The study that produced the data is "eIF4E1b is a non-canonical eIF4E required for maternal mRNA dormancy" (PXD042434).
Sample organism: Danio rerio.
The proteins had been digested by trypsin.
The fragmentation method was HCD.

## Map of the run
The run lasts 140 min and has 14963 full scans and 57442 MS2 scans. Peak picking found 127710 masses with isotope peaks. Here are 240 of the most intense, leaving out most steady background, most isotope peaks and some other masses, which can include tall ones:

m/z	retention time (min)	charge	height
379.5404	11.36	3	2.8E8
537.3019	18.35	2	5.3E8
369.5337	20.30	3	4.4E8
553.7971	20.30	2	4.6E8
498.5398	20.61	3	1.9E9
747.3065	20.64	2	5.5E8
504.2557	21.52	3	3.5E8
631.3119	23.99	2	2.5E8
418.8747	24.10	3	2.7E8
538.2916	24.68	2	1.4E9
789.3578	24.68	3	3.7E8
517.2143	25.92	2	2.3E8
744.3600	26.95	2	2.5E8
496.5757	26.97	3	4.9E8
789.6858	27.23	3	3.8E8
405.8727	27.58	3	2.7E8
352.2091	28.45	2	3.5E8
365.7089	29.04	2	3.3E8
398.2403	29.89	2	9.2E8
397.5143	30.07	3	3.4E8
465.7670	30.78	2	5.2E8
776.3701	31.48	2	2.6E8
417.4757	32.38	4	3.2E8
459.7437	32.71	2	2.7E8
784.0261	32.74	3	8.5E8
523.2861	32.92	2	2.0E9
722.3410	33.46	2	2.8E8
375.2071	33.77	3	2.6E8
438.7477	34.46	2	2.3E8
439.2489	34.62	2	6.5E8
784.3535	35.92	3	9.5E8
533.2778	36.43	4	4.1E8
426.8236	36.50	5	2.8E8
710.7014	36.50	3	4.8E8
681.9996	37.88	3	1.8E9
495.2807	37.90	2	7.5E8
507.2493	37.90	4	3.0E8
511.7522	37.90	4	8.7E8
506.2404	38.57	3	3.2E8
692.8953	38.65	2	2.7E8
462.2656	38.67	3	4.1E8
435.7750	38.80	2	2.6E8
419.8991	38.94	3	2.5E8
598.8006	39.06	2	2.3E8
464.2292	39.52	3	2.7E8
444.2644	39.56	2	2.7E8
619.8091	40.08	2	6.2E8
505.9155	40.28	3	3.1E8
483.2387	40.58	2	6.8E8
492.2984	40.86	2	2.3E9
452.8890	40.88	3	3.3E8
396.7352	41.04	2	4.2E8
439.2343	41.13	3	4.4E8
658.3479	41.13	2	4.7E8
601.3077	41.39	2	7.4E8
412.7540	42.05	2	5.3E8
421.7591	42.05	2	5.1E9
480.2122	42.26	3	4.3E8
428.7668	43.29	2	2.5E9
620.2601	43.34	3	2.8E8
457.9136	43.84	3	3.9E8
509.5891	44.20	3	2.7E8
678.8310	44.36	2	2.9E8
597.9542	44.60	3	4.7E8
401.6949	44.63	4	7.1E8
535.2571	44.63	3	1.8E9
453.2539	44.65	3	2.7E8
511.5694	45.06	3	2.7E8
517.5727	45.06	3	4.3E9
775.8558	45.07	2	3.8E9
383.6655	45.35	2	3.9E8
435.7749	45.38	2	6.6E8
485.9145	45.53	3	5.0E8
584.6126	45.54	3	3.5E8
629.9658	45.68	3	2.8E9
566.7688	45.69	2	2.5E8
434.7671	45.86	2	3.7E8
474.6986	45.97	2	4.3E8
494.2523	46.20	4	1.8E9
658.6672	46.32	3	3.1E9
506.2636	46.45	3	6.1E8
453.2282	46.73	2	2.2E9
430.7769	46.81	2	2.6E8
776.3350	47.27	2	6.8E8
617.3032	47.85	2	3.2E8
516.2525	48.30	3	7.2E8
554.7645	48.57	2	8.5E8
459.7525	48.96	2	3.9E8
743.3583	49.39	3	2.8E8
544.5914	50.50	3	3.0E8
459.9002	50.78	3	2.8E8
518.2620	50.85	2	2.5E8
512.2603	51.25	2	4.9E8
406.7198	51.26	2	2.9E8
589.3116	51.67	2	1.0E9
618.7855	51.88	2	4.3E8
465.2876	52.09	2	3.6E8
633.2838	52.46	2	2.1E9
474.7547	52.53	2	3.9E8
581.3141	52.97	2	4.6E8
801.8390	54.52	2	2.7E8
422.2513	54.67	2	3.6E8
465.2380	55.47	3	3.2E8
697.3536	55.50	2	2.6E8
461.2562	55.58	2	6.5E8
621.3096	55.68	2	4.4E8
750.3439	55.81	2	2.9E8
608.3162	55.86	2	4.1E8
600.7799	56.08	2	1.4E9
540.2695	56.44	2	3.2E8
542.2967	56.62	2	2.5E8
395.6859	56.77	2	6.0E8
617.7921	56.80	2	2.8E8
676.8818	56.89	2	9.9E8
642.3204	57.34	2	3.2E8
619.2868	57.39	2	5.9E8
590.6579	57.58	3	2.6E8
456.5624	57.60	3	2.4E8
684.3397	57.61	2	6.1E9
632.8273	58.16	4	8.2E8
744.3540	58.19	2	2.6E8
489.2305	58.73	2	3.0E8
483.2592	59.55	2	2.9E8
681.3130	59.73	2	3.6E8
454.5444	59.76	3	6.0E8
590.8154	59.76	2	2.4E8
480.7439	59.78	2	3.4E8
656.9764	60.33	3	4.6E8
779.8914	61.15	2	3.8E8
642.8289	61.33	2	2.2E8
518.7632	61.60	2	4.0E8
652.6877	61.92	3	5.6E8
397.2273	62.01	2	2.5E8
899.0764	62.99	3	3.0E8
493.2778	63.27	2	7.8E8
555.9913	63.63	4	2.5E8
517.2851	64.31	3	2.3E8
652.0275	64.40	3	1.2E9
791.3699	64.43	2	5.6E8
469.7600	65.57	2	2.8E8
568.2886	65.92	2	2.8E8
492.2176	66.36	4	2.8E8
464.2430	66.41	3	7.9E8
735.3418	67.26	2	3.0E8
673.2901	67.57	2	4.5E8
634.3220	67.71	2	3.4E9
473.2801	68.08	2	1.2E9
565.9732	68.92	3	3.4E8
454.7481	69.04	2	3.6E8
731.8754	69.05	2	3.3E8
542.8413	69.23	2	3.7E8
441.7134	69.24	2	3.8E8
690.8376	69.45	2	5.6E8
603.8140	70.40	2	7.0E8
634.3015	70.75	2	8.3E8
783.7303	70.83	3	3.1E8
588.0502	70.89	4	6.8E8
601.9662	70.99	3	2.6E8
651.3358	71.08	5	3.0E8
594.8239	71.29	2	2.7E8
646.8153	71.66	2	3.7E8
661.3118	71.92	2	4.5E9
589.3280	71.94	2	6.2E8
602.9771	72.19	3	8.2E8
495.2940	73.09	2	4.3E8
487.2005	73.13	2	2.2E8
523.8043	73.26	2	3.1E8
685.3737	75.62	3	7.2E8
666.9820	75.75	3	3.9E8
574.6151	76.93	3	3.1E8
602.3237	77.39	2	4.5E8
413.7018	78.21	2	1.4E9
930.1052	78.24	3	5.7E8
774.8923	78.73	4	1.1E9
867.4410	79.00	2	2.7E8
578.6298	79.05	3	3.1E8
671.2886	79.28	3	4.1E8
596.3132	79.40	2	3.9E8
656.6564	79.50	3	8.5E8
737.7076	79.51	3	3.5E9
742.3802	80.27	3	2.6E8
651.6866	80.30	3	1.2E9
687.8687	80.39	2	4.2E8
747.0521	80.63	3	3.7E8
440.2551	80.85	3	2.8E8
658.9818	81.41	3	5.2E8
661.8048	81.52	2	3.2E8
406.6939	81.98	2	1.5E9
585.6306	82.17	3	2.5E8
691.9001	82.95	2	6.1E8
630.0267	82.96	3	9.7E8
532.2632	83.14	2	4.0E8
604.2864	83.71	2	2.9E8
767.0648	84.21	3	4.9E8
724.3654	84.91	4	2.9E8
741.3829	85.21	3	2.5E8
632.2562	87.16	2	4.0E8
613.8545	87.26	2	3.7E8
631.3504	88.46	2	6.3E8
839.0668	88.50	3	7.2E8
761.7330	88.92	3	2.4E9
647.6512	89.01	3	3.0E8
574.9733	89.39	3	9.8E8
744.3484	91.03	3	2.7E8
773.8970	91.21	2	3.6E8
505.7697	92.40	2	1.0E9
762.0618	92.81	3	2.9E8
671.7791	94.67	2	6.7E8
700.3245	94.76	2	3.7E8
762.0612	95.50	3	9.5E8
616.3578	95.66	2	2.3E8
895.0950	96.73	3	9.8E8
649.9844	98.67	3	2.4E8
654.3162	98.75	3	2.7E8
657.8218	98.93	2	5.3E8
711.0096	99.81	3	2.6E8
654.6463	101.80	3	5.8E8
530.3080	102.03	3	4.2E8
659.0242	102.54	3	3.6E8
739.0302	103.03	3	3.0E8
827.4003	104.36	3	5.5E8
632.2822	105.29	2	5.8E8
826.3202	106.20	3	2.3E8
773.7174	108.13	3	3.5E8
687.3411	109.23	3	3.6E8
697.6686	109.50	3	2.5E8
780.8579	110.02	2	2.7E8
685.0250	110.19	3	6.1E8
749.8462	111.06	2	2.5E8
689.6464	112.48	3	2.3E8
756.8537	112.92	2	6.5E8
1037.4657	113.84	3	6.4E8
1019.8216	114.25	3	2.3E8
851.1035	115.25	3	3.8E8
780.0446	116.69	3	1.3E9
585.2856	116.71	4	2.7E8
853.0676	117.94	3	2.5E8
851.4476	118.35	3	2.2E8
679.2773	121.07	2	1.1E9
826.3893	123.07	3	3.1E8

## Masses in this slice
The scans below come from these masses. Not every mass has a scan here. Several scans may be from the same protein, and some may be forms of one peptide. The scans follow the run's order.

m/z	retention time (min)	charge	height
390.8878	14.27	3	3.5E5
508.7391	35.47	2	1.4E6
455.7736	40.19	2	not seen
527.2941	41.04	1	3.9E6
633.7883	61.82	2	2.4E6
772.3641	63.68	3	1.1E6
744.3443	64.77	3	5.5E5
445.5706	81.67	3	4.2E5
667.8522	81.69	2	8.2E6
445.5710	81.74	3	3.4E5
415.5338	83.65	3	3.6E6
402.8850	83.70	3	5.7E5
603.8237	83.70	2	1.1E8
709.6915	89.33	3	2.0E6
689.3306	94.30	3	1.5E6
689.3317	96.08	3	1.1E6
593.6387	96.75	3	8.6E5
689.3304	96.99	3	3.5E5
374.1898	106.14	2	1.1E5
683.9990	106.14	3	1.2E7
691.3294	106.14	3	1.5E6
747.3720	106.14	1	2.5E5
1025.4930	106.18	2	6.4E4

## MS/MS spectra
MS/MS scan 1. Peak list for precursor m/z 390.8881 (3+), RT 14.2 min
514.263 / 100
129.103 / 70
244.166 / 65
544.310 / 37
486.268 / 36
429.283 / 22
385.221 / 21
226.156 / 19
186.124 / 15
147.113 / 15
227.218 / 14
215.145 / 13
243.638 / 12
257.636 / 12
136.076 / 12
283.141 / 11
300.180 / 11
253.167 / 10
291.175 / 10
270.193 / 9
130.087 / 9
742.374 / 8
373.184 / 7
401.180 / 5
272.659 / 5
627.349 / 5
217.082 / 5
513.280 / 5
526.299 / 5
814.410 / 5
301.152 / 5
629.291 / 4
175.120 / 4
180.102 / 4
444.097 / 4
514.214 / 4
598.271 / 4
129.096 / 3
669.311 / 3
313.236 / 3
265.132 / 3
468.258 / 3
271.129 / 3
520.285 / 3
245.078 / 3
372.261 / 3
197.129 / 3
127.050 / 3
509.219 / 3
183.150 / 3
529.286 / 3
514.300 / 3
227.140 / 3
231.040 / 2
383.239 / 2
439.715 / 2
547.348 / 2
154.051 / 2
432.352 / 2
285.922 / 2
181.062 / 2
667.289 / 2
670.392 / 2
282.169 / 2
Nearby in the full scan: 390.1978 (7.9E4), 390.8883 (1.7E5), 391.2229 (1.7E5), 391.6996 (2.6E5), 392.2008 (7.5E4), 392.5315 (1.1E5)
What each peak is: y1 at 147.113, y2 at 244.166, y3 at 372.261, y4 at 429.283, y4++ at 215.145, y5 at 544.310, y5++ at 272.659, y9++ at 529.286, b2 at 270.193, b3 at 385.221, b4 at 514.263, b4++ at 257.636, b5 at 627.349, b6 at 742.374, y1-H2O at 129.103, y1-NH3 at 130.087, y2-H2O at 226.156, y2-NH3 at 227.140, y5-H2O at 526.299, y9-H2O++ at 520.285, b2-NH3 at 253.167, a4 at 486.268, internal-GK at 186.124, internal-DE-CO at 217.082, internal-DE at 245.078, internal-DGK at 301.152, internal-RDE at 401.180
Sequences that fit:
#1 IRDEIDGKPK: 99%
Protein: Survival of motor neuron-related-splicing factor 30 (smndc1, Q7ZV80)

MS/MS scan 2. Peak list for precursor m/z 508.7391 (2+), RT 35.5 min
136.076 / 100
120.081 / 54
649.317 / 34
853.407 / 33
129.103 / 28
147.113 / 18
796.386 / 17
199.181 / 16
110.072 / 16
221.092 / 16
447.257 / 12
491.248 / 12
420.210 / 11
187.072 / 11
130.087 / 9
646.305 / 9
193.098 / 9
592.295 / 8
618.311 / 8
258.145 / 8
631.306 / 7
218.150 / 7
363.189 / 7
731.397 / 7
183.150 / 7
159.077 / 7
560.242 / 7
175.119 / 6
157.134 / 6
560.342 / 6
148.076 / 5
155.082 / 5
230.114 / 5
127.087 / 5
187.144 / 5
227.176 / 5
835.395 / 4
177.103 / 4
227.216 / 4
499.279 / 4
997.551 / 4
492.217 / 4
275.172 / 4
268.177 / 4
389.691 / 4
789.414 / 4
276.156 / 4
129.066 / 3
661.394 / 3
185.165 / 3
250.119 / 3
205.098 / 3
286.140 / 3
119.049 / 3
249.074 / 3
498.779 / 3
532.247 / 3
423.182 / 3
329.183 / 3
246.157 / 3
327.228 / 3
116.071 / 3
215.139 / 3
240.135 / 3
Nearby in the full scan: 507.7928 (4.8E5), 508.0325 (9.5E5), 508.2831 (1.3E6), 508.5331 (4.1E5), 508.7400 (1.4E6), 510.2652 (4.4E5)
What each peak is: y1 at 147.113, y2 at 276.156, y3 at 363.189, y4 at 420.210, y5 at 491.248, y6 at 592.295, y7 at 649.317, y8 at 796.386, y9 at 853.407, b2 at 221.092, y1-H2O at 129.103, y1-NH3 at 130.087, y2-H2O at 258.145, y7-H2O at 631.306, y8-H2O++ at 389.691, y9-H2O at 835.395, a2 at 193.098, internal-AG at 129.066, internal-GT at 159.077, internal-GF-CO at 177.103, internal-GF at 205.098, internal-GTA at 230.114, immonium F at 120.081, immonium Y at 136.076
Sequences that fit:
#1 YGFGTAGSEK: 99%
Protein: peptidylprolyl isomerase (fkbp4, F8W2D1)

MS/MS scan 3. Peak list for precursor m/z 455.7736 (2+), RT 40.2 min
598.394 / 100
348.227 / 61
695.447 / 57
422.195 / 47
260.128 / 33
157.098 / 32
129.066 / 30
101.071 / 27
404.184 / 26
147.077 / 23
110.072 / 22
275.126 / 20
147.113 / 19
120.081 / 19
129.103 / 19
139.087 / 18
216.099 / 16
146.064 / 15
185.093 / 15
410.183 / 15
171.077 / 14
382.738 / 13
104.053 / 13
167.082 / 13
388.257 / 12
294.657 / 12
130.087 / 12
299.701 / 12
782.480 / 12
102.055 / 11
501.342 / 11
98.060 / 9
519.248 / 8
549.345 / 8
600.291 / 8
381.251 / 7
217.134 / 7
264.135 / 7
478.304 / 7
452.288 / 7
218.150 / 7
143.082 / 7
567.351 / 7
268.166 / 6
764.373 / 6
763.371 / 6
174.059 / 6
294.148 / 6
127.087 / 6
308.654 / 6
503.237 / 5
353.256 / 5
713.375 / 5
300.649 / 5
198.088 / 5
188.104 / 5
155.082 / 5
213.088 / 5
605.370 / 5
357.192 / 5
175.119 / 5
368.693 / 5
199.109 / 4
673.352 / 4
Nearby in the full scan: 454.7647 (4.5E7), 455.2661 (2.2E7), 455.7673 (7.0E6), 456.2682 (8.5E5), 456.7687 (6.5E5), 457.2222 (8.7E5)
What each peak is: y1 at 147.113, y2 at 218.150, y4 at 388.257, y5 at 501.342, y6 at 598.394, y6++ at 299.701, y7 at 695.447, y7++ at 348.227, y8 at 782.480, b2 at 129.066, b3 at 216.099, y1-H2O at 129.103, y1-NH3 at 130.087, y8-H2O++ at 382.738, b3-H2O at 198.088, a2 at 101.071, a3 at 188.104, internal-SP-CO at 157.098, internal-SP-H2O at 167.082, internal-SP at 185.093, internal-PLG at 268.166, internal-PLGL at 381.251, internal-PLGLA at 452.288, internal-PPLGL at 478.304, internal-PPLGLA at 549.345
Sequences that fit:
#1 GASPPLGLAK: 99%
Protein: Eukaryotic translation initiation factor 4E transporter isoform X1 (eif4enif1, A0AC58JRD3)

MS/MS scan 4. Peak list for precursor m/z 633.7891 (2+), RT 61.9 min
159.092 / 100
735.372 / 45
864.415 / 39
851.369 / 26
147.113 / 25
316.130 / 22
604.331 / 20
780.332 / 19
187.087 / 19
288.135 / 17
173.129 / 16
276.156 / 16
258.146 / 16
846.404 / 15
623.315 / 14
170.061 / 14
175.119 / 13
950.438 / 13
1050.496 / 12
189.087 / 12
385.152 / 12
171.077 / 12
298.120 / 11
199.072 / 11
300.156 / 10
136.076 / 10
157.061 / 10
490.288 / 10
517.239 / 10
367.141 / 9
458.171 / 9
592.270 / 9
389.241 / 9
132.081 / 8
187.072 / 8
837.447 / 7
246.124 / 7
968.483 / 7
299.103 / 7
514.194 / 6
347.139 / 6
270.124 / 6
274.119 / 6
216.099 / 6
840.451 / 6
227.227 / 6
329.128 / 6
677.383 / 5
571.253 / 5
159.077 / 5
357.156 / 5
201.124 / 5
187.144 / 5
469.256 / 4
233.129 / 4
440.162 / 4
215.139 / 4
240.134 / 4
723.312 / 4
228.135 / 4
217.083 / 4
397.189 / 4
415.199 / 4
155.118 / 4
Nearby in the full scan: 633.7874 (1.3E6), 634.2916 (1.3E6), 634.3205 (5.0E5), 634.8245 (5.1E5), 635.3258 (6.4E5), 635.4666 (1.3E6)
What each peak is: y1 at 147.113, y2 at 276.156, y3 at 389.241, y4 at 490.288, y5 at 604.331, y6 at 735.372, y7 at 864.415, y8 at 1050.496, b2 at 217.083, y2-H2O at 258.146, y7-H2O at 846.404, y8-NH3++ at 517.239, b2-H2O at 199.072, b3-H2O at 385.152, b4-H2O at 514.194, a2 at 189.087, internal-TI-CO at 187.144, internal-TI at 215.139, internal-NT at 216.099, internal-SW-CO at 246.124, internal-SW at 274.119, internal-WE-CO at 288.135, internal-WE-H2O at 298.120, internal-WE at 316.130, internal-MNT-H2O at 329.128, internal-MNT at 347.139, immonium W at 159.092
Sequences that fit:
#1 ESWEMNTIEK: 99%
Protein: peptidylprolyl isomerase (fkbp4, F8W2D1)

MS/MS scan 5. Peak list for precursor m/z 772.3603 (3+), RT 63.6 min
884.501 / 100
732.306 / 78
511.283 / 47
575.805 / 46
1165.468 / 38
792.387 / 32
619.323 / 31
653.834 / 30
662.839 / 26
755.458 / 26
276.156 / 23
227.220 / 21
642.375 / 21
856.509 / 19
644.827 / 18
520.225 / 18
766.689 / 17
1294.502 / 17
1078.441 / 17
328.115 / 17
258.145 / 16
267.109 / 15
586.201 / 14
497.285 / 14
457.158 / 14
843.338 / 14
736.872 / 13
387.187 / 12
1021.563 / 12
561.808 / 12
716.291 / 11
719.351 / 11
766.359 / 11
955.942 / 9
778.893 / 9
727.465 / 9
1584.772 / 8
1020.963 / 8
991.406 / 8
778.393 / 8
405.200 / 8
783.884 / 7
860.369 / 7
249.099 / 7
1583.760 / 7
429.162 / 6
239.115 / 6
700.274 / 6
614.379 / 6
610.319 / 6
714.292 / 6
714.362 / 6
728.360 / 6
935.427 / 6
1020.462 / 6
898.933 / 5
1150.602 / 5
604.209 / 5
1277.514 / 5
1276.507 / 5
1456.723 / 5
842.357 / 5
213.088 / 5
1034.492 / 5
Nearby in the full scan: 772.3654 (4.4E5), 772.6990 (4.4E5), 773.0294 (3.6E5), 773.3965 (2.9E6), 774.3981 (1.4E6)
What each peak is: y2 at 276.156, y3 at 405.200, y4 at 520.225, y6 at 732.306, y7 at 860.369, y8 at 991.406, y9 at 1078.441, y10 at 1165.468, y11 at 1294.502, y12++ at 716.291, b5 at 642.375, b6 at 755.458, b7 at 884.501, b8 at 1021.563, b8++ at 511.283, b9 at 1150.602, b9++ at 575.805, b10++ at 619.323, b11++ at 662.839, b12++ at 728.360, b13 at 1583.760, b13++ at 792.387, b16++ at 955.942, b17++ at 1020.462, y2-H2O at 258.145, y3-H2O at 387.187, y6-H2O at 714.292, y7-H2O at 842.357, y7-NH3 at 843.338, y11-H2O at 1276.507, b10-H2O++ at 610.319, b11-H2O++ at 653.834, b12-H2O++ at 719.351, a5 at 614.379, a6 at 727.465, a7 at 856.509, precursor-H2O+++ at 766.359, precursor-NH3+++ at 766.689, internal-PD at 213.088, internal-EH-CO at 239.115, internal-EH-H2O at 249.099, internal-EH at 267.109, internal-PDD at 328.115, internal-PDDE at 457.158, internal-PDDEE at 586.201, b17++ iso1 at 1020.963, y11-H2O iso1 at 1277.514, b13 iso1 at 1584.772
Sequences that fit:
#1 RIVSWLEHESSMQPDDEEK: 99%
Protein: peptidylprolyl isomerase (fkbp4, F8W2D1)

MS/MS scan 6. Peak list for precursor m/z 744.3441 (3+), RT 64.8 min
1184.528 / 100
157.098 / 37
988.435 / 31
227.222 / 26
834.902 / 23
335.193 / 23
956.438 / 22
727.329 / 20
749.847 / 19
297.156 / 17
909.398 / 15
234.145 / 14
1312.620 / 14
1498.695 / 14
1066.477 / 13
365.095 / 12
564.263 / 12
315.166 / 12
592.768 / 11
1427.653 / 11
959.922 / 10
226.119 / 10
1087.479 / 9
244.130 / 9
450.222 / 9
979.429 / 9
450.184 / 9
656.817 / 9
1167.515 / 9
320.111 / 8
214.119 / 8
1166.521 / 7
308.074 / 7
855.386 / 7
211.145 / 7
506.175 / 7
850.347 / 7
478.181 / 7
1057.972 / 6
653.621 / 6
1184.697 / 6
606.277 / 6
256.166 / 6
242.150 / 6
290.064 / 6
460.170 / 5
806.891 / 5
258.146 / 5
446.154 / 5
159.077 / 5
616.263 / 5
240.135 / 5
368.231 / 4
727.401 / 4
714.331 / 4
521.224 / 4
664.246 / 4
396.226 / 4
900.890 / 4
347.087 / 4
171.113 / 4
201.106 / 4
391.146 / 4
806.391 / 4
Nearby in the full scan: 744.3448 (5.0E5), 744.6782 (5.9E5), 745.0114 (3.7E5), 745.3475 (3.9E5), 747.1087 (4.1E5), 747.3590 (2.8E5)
What each peak is: y2 at 234.145, y3 at 335.193, y4 at 450.222, y5 at 564.263, y6 at 727.329, y7 at 855.386, y8 at 956.438, y9 at 1087.479, y10 at 1184.528, y10++ at 592.768, y11 at 1312.620, y11++ at 656.817, y12 at 1427.653, y12++ at 714.331, y13 at 1498.695, y13++ at 749.847, y14++ at 806.391, y15++ at 834.902, y16++ at 909.398, y17++ at 959.922, y18++ at 988.435, y20++ at 1066.477, b2 at 157.098, b3 at 256.166, y10-H2O at 1166.521, y16-NH3++ at 900.890, y18-H2O++ at 979.429, y20-NH3++ at 1057.972, b5-H2O at 396.226, internal-GT at 159.077, internal-GI at 171.113, internal-GVG at 214.119, internal-VGT-H2O at 240.135, internal-GIA at 242.150, internal-DK at 244.130, internal-VGT at 258.146, internal-GTC[+45.9877]-H2O at 290.064, internal-GTC[+45.9877] at 308.074, internal-ADK at 315.166, internal-C[+45.9877]GI at 320.111, internal-GTC[+45.9877]G at 365.095, internal-C[+45.9877]GIA at 391.146, y14++ iso1 at 806.891, y10-H2O iso1 at 1167.515
Sequences that fit:
#1 VGVGTC[+45.9877]GIADKPMTQYNDTSK: 90%
Protein: Survival of motor neuron-related-splicing factor 30 (smndc1, Q7ZV80)

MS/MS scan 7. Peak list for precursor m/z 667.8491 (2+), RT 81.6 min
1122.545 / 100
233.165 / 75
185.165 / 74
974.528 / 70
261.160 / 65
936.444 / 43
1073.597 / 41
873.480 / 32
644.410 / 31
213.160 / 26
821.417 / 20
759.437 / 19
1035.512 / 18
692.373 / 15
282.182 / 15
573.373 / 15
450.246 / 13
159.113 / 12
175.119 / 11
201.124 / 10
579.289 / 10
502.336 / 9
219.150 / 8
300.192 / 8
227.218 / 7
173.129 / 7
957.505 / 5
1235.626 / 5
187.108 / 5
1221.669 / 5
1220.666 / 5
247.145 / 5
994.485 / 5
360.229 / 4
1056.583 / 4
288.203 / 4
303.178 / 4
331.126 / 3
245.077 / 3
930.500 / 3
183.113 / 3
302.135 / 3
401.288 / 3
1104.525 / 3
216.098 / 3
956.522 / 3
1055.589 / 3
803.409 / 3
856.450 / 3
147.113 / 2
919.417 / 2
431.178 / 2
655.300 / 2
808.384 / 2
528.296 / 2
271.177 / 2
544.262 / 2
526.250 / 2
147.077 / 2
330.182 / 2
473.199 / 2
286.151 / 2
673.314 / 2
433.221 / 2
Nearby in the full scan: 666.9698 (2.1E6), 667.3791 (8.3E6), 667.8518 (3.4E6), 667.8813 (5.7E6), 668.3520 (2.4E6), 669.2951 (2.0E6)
What each peak is: y1 at 147.077, y2 at 303.178, y3 at 450.246, y4 at 579.289, y5 at 692.373, y6 at 821.417, y7 at 936.444, y8 at 1035.512, y9 at 1122.545, y10 at 1235.626, b2 at 213.160, b3 at 300.192, y2-NH3 at 286.151, y3-NH3 at 433.221, y6-H2O at 803.409, y7-NH3 at 919.417, y9-H2O at 1104.525, b3-H2O at 282.182, a2 at 185.165, internal-SV-CO at 159.113, internal-IS-CO at 173.129, internal-IS-H2O at 183.113, internal-SV at 187.108, internal-IS at 201.124, internal-DE at 245.077, internal-SVD at 302.135, internal-SVDE at 431.178
Sequences that fit:
#1 VISVDELEFRQ: 90%
Protein: Eukaryotic translation initiation factor 4E transporter isoform X1 (eif4enif1, A0AC58JRD3)

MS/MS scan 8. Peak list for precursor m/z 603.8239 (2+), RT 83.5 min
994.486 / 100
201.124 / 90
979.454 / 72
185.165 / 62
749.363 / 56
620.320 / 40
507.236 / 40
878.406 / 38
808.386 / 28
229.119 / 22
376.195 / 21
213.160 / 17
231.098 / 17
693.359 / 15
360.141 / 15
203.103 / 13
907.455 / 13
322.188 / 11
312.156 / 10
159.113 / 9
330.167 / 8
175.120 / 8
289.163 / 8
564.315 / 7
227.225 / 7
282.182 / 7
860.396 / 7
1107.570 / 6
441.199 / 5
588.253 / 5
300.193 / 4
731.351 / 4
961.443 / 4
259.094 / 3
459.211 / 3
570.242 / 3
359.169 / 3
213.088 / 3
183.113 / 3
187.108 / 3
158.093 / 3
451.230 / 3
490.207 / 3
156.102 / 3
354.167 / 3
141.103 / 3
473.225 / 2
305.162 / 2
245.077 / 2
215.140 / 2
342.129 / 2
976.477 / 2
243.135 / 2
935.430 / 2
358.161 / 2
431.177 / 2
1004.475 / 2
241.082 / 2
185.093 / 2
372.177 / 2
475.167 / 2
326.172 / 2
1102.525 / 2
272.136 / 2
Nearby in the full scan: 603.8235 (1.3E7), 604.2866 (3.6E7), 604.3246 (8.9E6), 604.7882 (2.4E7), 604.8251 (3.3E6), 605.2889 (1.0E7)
Against scan 7, this peptide measures about 128.05 Da lighter. Shared peaks include scan 7's b2 and b3. Moved by the same mass: that scan's y3 to 322.188 (y2 here), y4 to 451.230 (y3 here), y5 to 564.315 (y4 here), y6 to 693.359 (y5 here), y7 to 808.386 (y6 here).
What each peak is: y1 at 175.120, y2 at 322.188, y3 at 451.230, y4 at 564.315, y5 at 693.359, y6 at 808.386, y7 at 907.455, y8 at 994.486, y9 at 1107.570, b2 at 213.160, b3 at 300.193, y1-NH3 at 158.093, y2-NH3 at 305.162, y8-H2O at 976.477, b3-H2O at 282.182, a2 at 185.165, internal-ELE-H2O at 354.167, internal-DEL at 358.161, internal-ELE at 372.177, internal-SVDE at 431.177
Sequences that fit:
#1 VISVDELEFR: 99%
Protein: Eukaryotic translation initiation factor 4E transporter isoform X1 (eif4enif1, A0AC58JRD3)
Further peaks fit a co-eluting peptide: DITEEIMSGGR, 2+, precursor 604.29. Ions: b2 at 229.119, y3 at 289.163, b3 at 330.167, y4 at 376.195, b4 at 459.211, y5 at 507.236, b5 at 588.253, y6 at 620.320, y7 at 749.363, y8 at 878.406, y9 at 979.454

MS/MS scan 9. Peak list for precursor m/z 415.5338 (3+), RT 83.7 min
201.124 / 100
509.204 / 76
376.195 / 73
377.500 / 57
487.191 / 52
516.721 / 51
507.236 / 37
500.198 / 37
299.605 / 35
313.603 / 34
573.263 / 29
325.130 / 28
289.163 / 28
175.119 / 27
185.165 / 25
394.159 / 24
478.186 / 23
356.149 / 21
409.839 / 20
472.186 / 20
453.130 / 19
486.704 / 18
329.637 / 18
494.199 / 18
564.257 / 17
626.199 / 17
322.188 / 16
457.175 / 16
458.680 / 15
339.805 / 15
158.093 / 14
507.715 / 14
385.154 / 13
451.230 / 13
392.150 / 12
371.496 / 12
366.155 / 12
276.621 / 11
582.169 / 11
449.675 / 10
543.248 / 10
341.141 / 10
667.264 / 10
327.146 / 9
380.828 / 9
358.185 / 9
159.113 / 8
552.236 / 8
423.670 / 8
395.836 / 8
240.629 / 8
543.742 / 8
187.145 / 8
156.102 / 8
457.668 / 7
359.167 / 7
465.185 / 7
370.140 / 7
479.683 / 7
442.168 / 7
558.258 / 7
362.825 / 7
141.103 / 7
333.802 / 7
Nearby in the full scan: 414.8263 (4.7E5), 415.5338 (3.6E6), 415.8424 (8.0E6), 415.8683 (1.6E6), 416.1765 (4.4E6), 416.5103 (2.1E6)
Relative to scan 8, this peptide measures about 37.95 Da heavier. Recurring here: scan 8's y1, y2 and y3.
What each peak is: y1 at 175.119, y2 at 322.188, y3 at 451.230, y6++ at 423.670, y8++ at 516.721, y9++ at 573.263, b5 at 552.236, y1-NH3 at 158.093, y8-H2O++ at 507.715, y9-H2O++ at 564.257, a2 at 185.165
Sequences that fit:
#1 VISVDELEFR with a calcium ion in place of two protons (+37.947 Da); the site is not settled: 90%
Protein: Eukaryotic translation initiation factor 4E transporter isoform X1 (eif4enif1, A0AC58JRD3)

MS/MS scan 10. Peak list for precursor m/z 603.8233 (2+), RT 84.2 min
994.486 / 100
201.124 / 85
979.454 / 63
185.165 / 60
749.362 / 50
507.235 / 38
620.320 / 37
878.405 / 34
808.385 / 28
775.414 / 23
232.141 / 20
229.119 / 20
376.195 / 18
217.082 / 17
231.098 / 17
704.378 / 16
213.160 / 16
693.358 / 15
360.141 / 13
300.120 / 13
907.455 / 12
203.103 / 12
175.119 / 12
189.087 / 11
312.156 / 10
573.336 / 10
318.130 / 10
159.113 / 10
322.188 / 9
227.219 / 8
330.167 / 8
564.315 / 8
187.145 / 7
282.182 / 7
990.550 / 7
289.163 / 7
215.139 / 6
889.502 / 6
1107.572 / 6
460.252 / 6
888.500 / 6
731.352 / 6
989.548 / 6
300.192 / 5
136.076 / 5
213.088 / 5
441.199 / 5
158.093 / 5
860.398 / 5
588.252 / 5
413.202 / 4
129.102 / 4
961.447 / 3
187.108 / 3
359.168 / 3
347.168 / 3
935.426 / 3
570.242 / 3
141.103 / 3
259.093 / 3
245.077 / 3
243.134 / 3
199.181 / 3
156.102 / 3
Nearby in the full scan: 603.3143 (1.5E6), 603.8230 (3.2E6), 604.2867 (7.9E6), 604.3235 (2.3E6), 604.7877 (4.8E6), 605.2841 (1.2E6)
The same precursor as scan 8. The peaks in common include that scan's y1, y2, y4, y5, y6, y7, y8 and y9.
What each peak is: y1 at 175.119, y2 at 322.188, y4 at 564.315, y5 at 693.358, y6 at 808.385, y7 at 907.455, y8 at 994.486, y9 at 1107.572, b2 at 213.160, b3 at 300.192, y1-NH3 at 158.093, b3-H2O at 282.182, a2 at 185.165
Sequences that fit:
#1 VISVDELEFR: 99%
Protein: Eukaryotic translation initiation factor 4E transporter isoform X1 (eif4enif1, A0AC58JRD3)
Further peaks fit a co-eluting peptide: DITEEIMSGGR, 2+, precursor 604.29. Ions: b2 at 229.119, y2 at 232.141, y3 at 289.163, b3 at 330.167, y4 at 376.195, y5 at 507.235, b5 at 588.252, y6 at 620.320, y7 at 749.362, y8 at 878.405, y9 at 979.454

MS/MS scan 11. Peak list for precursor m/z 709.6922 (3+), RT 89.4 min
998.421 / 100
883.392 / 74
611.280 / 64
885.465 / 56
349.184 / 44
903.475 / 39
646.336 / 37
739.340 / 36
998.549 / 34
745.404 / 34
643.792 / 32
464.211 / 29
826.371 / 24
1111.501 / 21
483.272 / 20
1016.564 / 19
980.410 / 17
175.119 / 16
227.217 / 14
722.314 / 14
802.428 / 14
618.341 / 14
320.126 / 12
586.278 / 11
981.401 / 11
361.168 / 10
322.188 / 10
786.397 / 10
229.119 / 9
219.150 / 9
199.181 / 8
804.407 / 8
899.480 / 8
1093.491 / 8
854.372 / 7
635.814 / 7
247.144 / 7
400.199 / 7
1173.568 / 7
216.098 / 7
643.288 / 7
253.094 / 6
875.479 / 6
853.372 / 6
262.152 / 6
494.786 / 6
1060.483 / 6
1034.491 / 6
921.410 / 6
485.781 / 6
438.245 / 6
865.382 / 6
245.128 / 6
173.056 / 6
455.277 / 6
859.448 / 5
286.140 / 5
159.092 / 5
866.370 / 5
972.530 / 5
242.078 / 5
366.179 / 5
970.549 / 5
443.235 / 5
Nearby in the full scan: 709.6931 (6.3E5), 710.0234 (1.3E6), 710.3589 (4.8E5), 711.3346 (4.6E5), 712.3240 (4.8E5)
What each peak is: y1 at 175.119, y2 at 262.152, y3 at 349.184, y4 at 464.211, y5 at 611.280, y6 at 739.340, y7 at 826.371, y8 at 883.392, y9 at 998.421, y10 at 1111.501, b2 at 247.144, b4 at 483.272, b5 at 646.336, b6 at 745.404, b7 at 802.428, b8 at 903.475, b9 at 1016.564, y2-NH3 at 245.128, y6-NH3 at 722.314, y6-H2O++ at 361.168, y8-H2O at 865.382, y8-NH3 at 866.370, y9-H2O at 980.410, y9-NH3 at 981.401, y10-H2O at 1093.491, b8-H2O at 885.465, b8-H2O++ at 443.235, b9-H2O at 998.549, a2 at 219.150, a4 at 455.277, a5 at 618.341, a8 at 875.479, internal-DG at 173.056, internal-SQ at 216.098, internal-LD at 229.119, internal-LDG at 286.140, internal-VHY at 400.199
Sequences that fit:
#1 VFVHYVGTLLDGSQFDSSR: 99%
Protein: peptidylprolyl isomerase (fkbp4, F8W2D1)

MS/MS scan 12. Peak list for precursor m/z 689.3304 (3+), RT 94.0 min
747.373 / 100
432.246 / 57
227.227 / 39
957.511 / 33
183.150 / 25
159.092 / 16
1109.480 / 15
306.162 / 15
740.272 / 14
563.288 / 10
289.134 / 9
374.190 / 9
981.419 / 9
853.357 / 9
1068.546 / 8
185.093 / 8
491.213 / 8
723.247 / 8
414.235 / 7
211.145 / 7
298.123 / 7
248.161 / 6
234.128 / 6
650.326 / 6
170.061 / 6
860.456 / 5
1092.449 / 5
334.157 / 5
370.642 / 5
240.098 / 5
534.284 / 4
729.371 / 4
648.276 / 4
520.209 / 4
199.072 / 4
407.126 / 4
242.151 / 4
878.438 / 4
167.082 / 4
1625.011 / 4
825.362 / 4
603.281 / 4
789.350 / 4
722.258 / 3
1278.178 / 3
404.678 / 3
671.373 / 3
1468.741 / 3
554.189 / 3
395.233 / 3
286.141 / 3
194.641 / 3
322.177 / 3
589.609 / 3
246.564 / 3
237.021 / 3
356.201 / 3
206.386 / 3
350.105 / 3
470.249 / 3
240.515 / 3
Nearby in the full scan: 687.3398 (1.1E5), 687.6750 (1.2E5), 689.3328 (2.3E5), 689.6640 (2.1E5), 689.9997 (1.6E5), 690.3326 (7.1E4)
What each peak is: y2 at 248.161, y4 at 432.246, y5 at 563.288, y6 at 650.326, y7 at 747.373, y7++ at 374.190, y8 at 860.456, y9 at 957.511, b2 at 334.157, b6 at 740.272, b7 at 853.357, b8 at 981.419, b9 at 1109.480, y4-H2O at 414.235, y9-H2O++ at 470.249, y10-NH3 at 1068.546, y10-H2O++ at 534.284, b6-H2O at 722.258, b9-NH3 at 1092.449, a2 at 306.162, a7 at 825.362, internal-PS-H2O at 167.082, internal-PL-CO at 183.150, internal-PS at 185.093, internal-PL at 211.145, internal-LQ at 242.151, internal-PST at 286.141, internal-SDM[+15.9949] at 350.105, internal-PLPS at 395.233, internal-GSDM[+15.9949] at 407.126, immonium W at 159.092
Sequences that fit:
#1 WFGSDM[+15.9949]LQQPLPSMPSTK: 99%
Protein: Eukaryotic translation initiation factor 4E transporter isoform X1 (eif4enif1, A0AC58JRD3)

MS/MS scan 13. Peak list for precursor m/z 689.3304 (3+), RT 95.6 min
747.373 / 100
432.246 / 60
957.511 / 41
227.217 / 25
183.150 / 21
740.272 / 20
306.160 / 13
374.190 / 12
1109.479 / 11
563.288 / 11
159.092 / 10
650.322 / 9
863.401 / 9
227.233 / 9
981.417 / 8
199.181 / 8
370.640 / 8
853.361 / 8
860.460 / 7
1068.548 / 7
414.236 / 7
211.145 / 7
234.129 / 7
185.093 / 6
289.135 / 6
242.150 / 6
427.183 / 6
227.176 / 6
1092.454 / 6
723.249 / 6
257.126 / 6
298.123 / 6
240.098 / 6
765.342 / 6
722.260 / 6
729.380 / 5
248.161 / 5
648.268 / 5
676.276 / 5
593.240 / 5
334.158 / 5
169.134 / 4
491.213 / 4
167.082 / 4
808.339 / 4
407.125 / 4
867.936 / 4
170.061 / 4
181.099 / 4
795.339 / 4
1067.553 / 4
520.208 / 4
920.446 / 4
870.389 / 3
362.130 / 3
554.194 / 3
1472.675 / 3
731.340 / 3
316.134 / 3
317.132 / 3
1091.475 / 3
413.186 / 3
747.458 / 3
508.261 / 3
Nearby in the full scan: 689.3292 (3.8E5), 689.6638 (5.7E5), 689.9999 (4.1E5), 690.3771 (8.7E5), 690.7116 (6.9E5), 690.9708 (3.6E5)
Same precursor as scan 12, but 2 min later. Shared peaks include scan 12's y2, y4, y5, y6, y7, y7++, y8 and y9.
What each peak is: y2 at 248.161, y4 at 432.246, y5 at 563.288, y6 at 650.322, y7 at 747.373, y7++ at 374.190, y8 at 860.460, y9 at 957.511, b2 at 334.158, b5 at 593.240, b6 at 740.272, b7 at 853.361, b8 at 981.417, b9 at 1109.479, y4-H2O at 414.236, y10-H2O at 1067.553, y10-NH3 at 1068.548, b6-CH4SO at 676.276, b6-H2O at 722.260, b9-H2O at 1091.475, b9-NH3 at 1092.454, a2 at 306.160, internal-PS-H2O at 167.082, internal-PL-CO at 183.150, internal-PS at 185.093, internal-PL at 211.145, internal-LQ at 242.150, internal-QQ at 257.126, internal-PSM-H2O at 298.123, internal-PSM at 316.134, internal-GSDM[+15.9949] at 407.125, internal-PSMP at 413.186, immonium W at 159.092
Sequences that fit:
#1 WFGSDM[+15.9949]LQQPLPSMPSTK: 99%
Protein: Eukaryotic translation initiation factor 4E transporter isoform X1 (eif4enif1, A0AC58JRD3)

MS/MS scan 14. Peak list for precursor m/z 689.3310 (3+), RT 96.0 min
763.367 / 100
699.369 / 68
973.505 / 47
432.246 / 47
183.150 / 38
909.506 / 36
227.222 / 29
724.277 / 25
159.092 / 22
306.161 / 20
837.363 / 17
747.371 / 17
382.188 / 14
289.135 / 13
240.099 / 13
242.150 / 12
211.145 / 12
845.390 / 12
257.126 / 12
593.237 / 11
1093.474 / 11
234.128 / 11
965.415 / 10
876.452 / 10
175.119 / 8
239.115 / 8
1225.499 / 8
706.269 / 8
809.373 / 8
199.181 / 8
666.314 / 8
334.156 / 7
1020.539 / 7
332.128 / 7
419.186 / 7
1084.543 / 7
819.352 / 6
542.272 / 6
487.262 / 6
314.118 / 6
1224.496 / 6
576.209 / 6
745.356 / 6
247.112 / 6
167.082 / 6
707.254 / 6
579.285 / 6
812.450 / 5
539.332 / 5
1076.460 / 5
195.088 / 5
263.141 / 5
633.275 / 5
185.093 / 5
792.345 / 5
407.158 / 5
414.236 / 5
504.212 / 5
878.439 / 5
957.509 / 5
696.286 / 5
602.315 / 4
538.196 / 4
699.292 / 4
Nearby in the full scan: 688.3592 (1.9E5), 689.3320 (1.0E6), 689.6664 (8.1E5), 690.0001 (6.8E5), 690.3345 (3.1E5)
Same precursor as scan 13 and at about the same time. A modification may sit on another residue here, which would move the fragments between the two sites. Shared peaks include that scan's b2, b5 and y4.
What each peak is: y4 at 432.246, y5 at 579.285, y6 at 666.314, y7 at 763.367, y7++ at 382.188, y8 at 876.452, y9 at 973.505, b2 at 334.156, b5 at 593.237, b6 at 724.277, b7 at 837.363, b8 at 965.415, b9 at 1093.474, y4-H2O at 414.236, y6-CH4SO at 602.315, y7-CH4SO at 699.369, y7-H2O at 745.356, y8-CH4SO at 812.450, y9-CH4SO at 909.506, y10-NH3 at 1084.543, b6-H2O at 706.269, b7-H2O at 819.352, b9-NH3 at 1076.460, a2 at 306.161, a6 at 696.286, a7 at 809.373, internal-PS-H2O at 167.082, internal-PL-CO at 183.150, internal-PS at 185.093, internal-PL at 211.145, internal-LQ at 242.150, internal-QQ at 257.126, internal-PSM[+15.9949]-H2O at 314.118, internal-PSM[+15.9949] at 332.128, internal-FGSD at 407.158, immonium W at 159.092
Sequences that fit:
#1 WFGSDMLQQPLPSM[+15.9949]PSTK: 99%
Protein: Eukaryotic translation initiation factor 4E transporter isoform X1 (eif4enif1, A0AC58JRD3)

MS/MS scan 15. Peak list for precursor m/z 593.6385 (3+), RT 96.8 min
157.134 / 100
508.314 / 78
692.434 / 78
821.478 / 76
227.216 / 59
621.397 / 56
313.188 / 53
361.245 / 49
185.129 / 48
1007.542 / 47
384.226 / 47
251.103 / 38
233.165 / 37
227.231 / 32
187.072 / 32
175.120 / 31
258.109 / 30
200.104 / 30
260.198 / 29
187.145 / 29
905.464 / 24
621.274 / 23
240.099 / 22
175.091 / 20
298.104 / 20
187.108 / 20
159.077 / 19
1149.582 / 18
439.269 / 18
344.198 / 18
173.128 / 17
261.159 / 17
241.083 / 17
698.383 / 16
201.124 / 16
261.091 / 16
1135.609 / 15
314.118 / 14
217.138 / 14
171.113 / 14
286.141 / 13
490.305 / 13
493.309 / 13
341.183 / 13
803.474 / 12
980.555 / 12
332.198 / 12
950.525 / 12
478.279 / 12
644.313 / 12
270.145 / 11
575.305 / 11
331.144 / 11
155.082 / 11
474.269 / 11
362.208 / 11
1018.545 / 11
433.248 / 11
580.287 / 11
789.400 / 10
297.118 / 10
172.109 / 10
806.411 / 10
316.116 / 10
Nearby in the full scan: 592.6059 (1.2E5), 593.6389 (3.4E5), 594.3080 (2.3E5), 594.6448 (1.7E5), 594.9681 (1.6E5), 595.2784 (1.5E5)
What each peak is: y2 at 260.198, y3 at 361.245, y4 at 508.314, y5 at 621.397, y6 at 692.434, y7 at 821.478, y8 at 950.525, y9 at 1007.542, y10 at 1135.609, b2 at 185.129, b3 at 313.188, b4 at 384.226, b6 at 644.313, y4-H2O at 490.305, y7-H2O at 803.474, a2 at 157.134, internal-GE-CO at 159.077, internal-QA-CO at 172.109, internal-GE at 187.072, internal-QA at 200.104, internal-LF-CO at 233.165, internal-EQ-H2O at 240.099, internal-EQ at 258.109, internal-ME at 261.091, internal-LF at 261.159, internal-GEE-H2O at 298.104, internal-GEE at 316.116, internal-QAM at 331.144, internal-ALF at 332.198, internal-LFT-H2O at 344.198, internal-LFT at 362.208, internal-ALFT at 433.248
Sequences that fit:
#1 ALQAMEQGEEALFTIK: 99%
Protein: peptidylprolyl isomerase (fkbp4, F8W2D1)

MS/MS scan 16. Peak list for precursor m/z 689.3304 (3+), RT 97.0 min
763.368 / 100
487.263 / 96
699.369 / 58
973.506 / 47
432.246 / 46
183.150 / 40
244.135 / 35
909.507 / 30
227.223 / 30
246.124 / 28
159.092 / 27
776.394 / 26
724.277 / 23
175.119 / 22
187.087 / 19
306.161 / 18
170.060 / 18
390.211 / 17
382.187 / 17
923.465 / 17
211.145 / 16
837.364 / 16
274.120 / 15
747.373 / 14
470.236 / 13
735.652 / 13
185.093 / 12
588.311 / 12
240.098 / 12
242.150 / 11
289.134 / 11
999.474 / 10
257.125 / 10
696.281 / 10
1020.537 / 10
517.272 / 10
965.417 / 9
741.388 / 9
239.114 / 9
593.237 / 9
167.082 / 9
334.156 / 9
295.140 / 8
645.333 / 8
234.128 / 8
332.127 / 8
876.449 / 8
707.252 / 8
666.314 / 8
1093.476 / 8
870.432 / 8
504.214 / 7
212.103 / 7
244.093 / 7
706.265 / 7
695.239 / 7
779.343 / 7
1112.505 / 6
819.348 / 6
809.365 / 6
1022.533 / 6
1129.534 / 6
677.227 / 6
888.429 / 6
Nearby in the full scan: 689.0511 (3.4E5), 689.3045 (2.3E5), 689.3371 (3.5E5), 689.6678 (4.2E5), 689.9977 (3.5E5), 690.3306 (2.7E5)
The same precursor as scan 13. A modification may sit on another residue here, which would move the fragments between the two sites. Shared peaks include that scan's b2, b5 and y4.
What each peak is: y4 at 432.246, y6 at 666.314, y7 at 763.368, y7++ at 382.187, y8 at 876.449, y9 at 973.506, b2 at 334.156, b5 at 593.237, b6 at 724.277, b7 at 837.364, b8 at 965.417, b9 at 1093.476, y7-CH4SO at 699.369, y9-CH4SO at 909.507, b6-H2O at 706.265, b7-H2O at 819.348, a2 at 306.161, a6 at 696.281, a7 at 809.365, internal-PS-H2O at 167.082, internal-PL-CO at 183.150, internal-PS at 185.093, internal-PL at 211.145, internal-LQ at 242.150, internal-QQ at 257.125, internal-PSM[+15.9949] at 332.127, immonium W at 159.092
Sequences that fit:
#1 WFGSDMLQQPLPSM[+15.9949]PSTK: 99%
Protein: Eukaryotic translation initiation factor 4E transporter isoform X1 (eif4enif1, A0AC58JRD3)

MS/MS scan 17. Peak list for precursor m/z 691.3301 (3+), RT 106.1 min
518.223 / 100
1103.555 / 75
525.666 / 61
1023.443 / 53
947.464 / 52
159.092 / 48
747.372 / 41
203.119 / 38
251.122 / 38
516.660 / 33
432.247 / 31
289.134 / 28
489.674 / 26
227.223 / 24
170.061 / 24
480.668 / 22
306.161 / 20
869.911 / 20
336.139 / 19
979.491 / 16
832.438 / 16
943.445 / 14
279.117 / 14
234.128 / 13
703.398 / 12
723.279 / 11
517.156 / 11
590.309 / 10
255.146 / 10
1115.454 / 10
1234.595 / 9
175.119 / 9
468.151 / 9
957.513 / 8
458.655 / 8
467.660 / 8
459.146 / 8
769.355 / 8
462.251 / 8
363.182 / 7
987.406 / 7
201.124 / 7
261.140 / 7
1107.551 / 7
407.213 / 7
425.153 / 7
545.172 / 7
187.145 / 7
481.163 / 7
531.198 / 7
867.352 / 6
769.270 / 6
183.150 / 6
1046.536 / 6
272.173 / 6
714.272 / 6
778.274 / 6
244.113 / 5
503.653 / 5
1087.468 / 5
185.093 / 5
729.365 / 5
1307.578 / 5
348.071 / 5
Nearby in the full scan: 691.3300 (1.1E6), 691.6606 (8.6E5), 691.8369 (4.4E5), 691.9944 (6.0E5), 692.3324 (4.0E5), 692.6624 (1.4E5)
What each peak is: y4 at 432.247, y7 at 747.372, y9 at 957.513, y16++ at 869.911, y17++ at 943.445, b8 at 987.406, b9 at 1115.454, b11-H2O at 1307.578, a2 at 306.161, a3 at 363.182, a9 at 1087.468, immonium W at 159.092
Sequences that fit:
#1 WFGSDMLQQPLPSMPSTK, carrying a sodium ion in place of a proton (+21.982 Da) at an undetermined site: 40%
Protein: Eukaryotic translation initiation factor 4E transporter isoform X1 (eif4enif1, A0AC58JRD3), if the peptide is right

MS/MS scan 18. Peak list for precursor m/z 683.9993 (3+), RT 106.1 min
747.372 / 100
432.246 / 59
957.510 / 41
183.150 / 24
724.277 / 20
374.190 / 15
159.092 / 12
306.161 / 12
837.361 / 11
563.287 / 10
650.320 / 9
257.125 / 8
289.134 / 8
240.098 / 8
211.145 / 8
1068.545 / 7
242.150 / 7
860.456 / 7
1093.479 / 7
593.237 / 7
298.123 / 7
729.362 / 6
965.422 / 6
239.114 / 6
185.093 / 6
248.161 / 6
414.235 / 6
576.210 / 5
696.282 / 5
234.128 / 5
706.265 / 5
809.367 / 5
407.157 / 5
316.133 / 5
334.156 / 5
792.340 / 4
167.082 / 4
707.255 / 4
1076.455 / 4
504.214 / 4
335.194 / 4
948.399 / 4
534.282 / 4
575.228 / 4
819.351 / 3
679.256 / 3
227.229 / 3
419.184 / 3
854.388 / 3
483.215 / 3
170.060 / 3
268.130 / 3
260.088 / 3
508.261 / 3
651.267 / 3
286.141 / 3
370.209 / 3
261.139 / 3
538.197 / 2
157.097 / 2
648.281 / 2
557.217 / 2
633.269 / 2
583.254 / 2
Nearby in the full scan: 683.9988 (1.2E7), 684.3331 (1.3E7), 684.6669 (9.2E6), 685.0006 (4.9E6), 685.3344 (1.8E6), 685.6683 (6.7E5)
Against scan 12, the neutral mass is about 15.99 Da lighter. Recurring here: that scan's y2, y4, y5, y6, y7, y7++, y8 and y9. Shifted by that mass: scan 12's b6 to 724.277, b7 to 837.361, b8 to 965.422, b9 to 1093.479.
What each peak is: y2 at 248.161, y3 at 335.194, y4 at 432.246, y5 at 563.287, y6 at 650.320, y7 at 747.372, y7++ at 374.190, y8 at 860.456, y9 at 957.510, b2 at 334.156, b5 at 593.237, b6 at 724.277, b7 at 837.361, b8 at 965.422, b9 at 1093.479, y4-H2O at 414.235, y7-H2O at 729.362, y10-NH3 at 1068.545, y10-H2O++ at 534.282, b5-H2O at 575.228, b6-H2O at 706.265, b7-H2O at 819.351, b8-NH3 at 948.399, b9-NH3 at 1076.455, a2 at 306.161, a6 at 696.282, a7 at 809.367, internal-PS-CO at 157.097, internal-PS-H2O at 167.082, internal-PL-CO at 183.150, internal-PS at 185.093, internal-PL at 211.145, internal-LQ at 242.150, internal-QQ at 257.125, internal-GSD at 260.088, internal-PST-H2O at 268.130, internal-PST at 286.141, internal-PSM-H2O at 298.123, internal-PSM at 316.133, internal-LQQ at 370.209, internal-FGSD at 407.157, immonium W at 159.092
Sequences that fit:
#1 WFGSDMLQQPLPSMPSTK: 99%
Protein: Eukaryotic translation initiation factor 4E transporter isoform X1 (eif4enif1, A0AC58JRD3)

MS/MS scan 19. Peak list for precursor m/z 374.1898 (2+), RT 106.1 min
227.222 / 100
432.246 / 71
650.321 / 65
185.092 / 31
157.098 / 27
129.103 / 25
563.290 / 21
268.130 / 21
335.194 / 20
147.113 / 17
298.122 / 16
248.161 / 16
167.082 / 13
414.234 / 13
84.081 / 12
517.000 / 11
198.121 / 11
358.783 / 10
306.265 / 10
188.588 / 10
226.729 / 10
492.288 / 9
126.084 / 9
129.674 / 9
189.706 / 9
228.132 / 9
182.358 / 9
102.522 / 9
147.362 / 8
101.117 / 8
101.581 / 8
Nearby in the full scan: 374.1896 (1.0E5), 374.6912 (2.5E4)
Against scan 18, the neutral mass is about 1302.61 Da lighter. The two peak together, so the shorter may have broken off the longer in the ion source. Recurring here: that scan's y2, y3, y4, y5 and y6.
What each peak is: y1 at 147.113, y2 at 248.161, y3 at 335.194, y4 at 432.246, y5 at 563.290, y6 at 650.321, b2 at 185.092, y1-H2O at 129.103, y4-H2O at 414.234, b2-H2O at 167.082, b3-H2O at 298.122, a2 at 157.098, immonium K-NH3 at 84.081
Sequences that fit:
#1 PSMPSTK: 99%
Protein: Eukaryotic translation initiation factor 4E transporter isoform X1 (eif4enif1, A0AC58JRD3)

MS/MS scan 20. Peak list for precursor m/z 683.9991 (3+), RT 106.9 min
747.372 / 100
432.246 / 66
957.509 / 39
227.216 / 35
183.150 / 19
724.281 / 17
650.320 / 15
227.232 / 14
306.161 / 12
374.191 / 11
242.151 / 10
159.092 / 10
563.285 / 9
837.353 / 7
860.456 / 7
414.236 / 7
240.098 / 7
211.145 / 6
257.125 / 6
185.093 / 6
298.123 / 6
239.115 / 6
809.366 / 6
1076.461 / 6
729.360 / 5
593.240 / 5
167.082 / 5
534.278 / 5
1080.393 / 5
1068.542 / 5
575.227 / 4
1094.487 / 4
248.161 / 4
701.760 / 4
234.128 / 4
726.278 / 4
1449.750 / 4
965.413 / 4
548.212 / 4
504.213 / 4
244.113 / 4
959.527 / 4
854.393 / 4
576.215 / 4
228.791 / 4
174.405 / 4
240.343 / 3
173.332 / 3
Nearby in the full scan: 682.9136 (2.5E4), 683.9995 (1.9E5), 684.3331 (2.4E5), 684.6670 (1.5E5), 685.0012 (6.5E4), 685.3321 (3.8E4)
Same precursor as scan 18. Recurring here: scan 18's y2, y4, y5, y6, y7, y7++, y8 and y9.
What each peak is: y2 at 248.161, y4 at 432.246, y5 at 563.285, y6 at 650.320, y7 at 747.372, y7++ at 374.191, y8 at 860.456, y9 at 957.509, b5 at 593.240, b6 at 724.281, b7 at 837.353, b8 at 965.413, y4-H2O at 414.236, y7-H2O at 729.360, y10-NH3 at 1068.542, y10-H2O++ at 534.278, b5-H2O at 575.227, b9-NH3 at 1076.461, a2 at 306.161, a7 at 809.366, internal-PS-H2O at 167.082, internal-PL-CO at 183.150, internal-PS at 185.093, internal-PL at 211.145, internal-LQ at 242.151, internal-QQ at 257.125, immonium W at 159.092
Sequences that fit:
#1 WFGSDMLQQPLPSMPSTK: 99%
Protein: Eukaryotic translation initiation factor 4E transporter isoform X1 (eif4enif1, A0AC58JRD3)

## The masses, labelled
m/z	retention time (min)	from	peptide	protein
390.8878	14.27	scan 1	IRDEIDGKPK	smndc1
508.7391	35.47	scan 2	YGFGTAGSEK	fkbp4
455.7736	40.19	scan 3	GASPPLGLAK	eif4enif1
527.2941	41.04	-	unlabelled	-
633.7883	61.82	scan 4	ESWEMNTIEK	fkbp4
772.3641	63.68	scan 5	RIVSWLEHESSMQPDDEEK	fkbp4
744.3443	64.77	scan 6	VGVGTC[+45.9877]GIADKPMTQYNDTSK	smndc1
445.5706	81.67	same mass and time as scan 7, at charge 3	VISVDELEFRQ	eif4enif1
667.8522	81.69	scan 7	VISVDELEFRQ	eif4enif1
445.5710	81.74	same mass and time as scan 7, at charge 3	VISVDELEFRQ	eif4enif1
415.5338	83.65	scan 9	VISVDELEFR + a calcium ion in place of two protons (+37.947 Da) (site open)	eif4enif1
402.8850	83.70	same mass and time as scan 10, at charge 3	VISVDELEFR	eif4enif1
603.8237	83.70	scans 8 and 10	VISVDELEFR	eif4enif1
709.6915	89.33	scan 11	VFVHYVGTLLDGSQFDSSR	fkbp4
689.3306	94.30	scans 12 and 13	WFGSDM[+15.9949]LQQPLPSMPSTK	eif4enif1
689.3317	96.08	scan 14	WFGSDMLQQPLPSM[+15.9949]PSTK	eif4enif1
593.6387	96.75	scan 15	ALQAMEQGEEALFTIK	fkbp4
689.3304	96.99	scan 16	WFGSDMLQQPLPSM[+15.9949]PSTK	eif4enif1
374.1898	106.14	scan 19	PSMPSTK	eif4enif1
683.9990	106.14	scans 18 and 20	WFGSDMLQQPLPSMPSTK	eif4enif1
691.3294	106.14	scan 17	WFGSDMLQQPLPSMPSTK plus a sodium ion in place of a proton (+21.982 Da), site not determined (only a guess)	eif4enif1, if the peptide is right
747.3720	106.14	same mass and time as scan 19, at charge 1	PSMPSTK	eif4enif1
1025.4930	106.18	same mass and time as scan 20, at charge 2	WFGSDMLQQPLPSMPSTK	eif4enif1

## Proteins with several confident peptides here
- Scans 1 and 6: 2 peptides of Survival of motor neuron-related-splicing factor 30 (smndc1, Q7ZV80). These scans cover residues 130-139 and 208-228 of its 237 residues.
- Scans 2, 4, 5, 11 and 15: 5 peptides of peptidylprolyl isomerase (fkbp4, F8W2D1). These scans cover residues 48-66, 202-217, 220-229, 252-261 and 290-308 of its 450 residues.
- Scans 3, 7, 8, 9, 10, 12, 13, 14, 16, 18, 19 and 20: 5 peptides of Eukaryotic translation initiation factor 4E transporter isoform X1 (eif4enif1, A0AC58JRD3). These scans cover residues 906-944 of its 944 residues. Scan 17 may belong here too.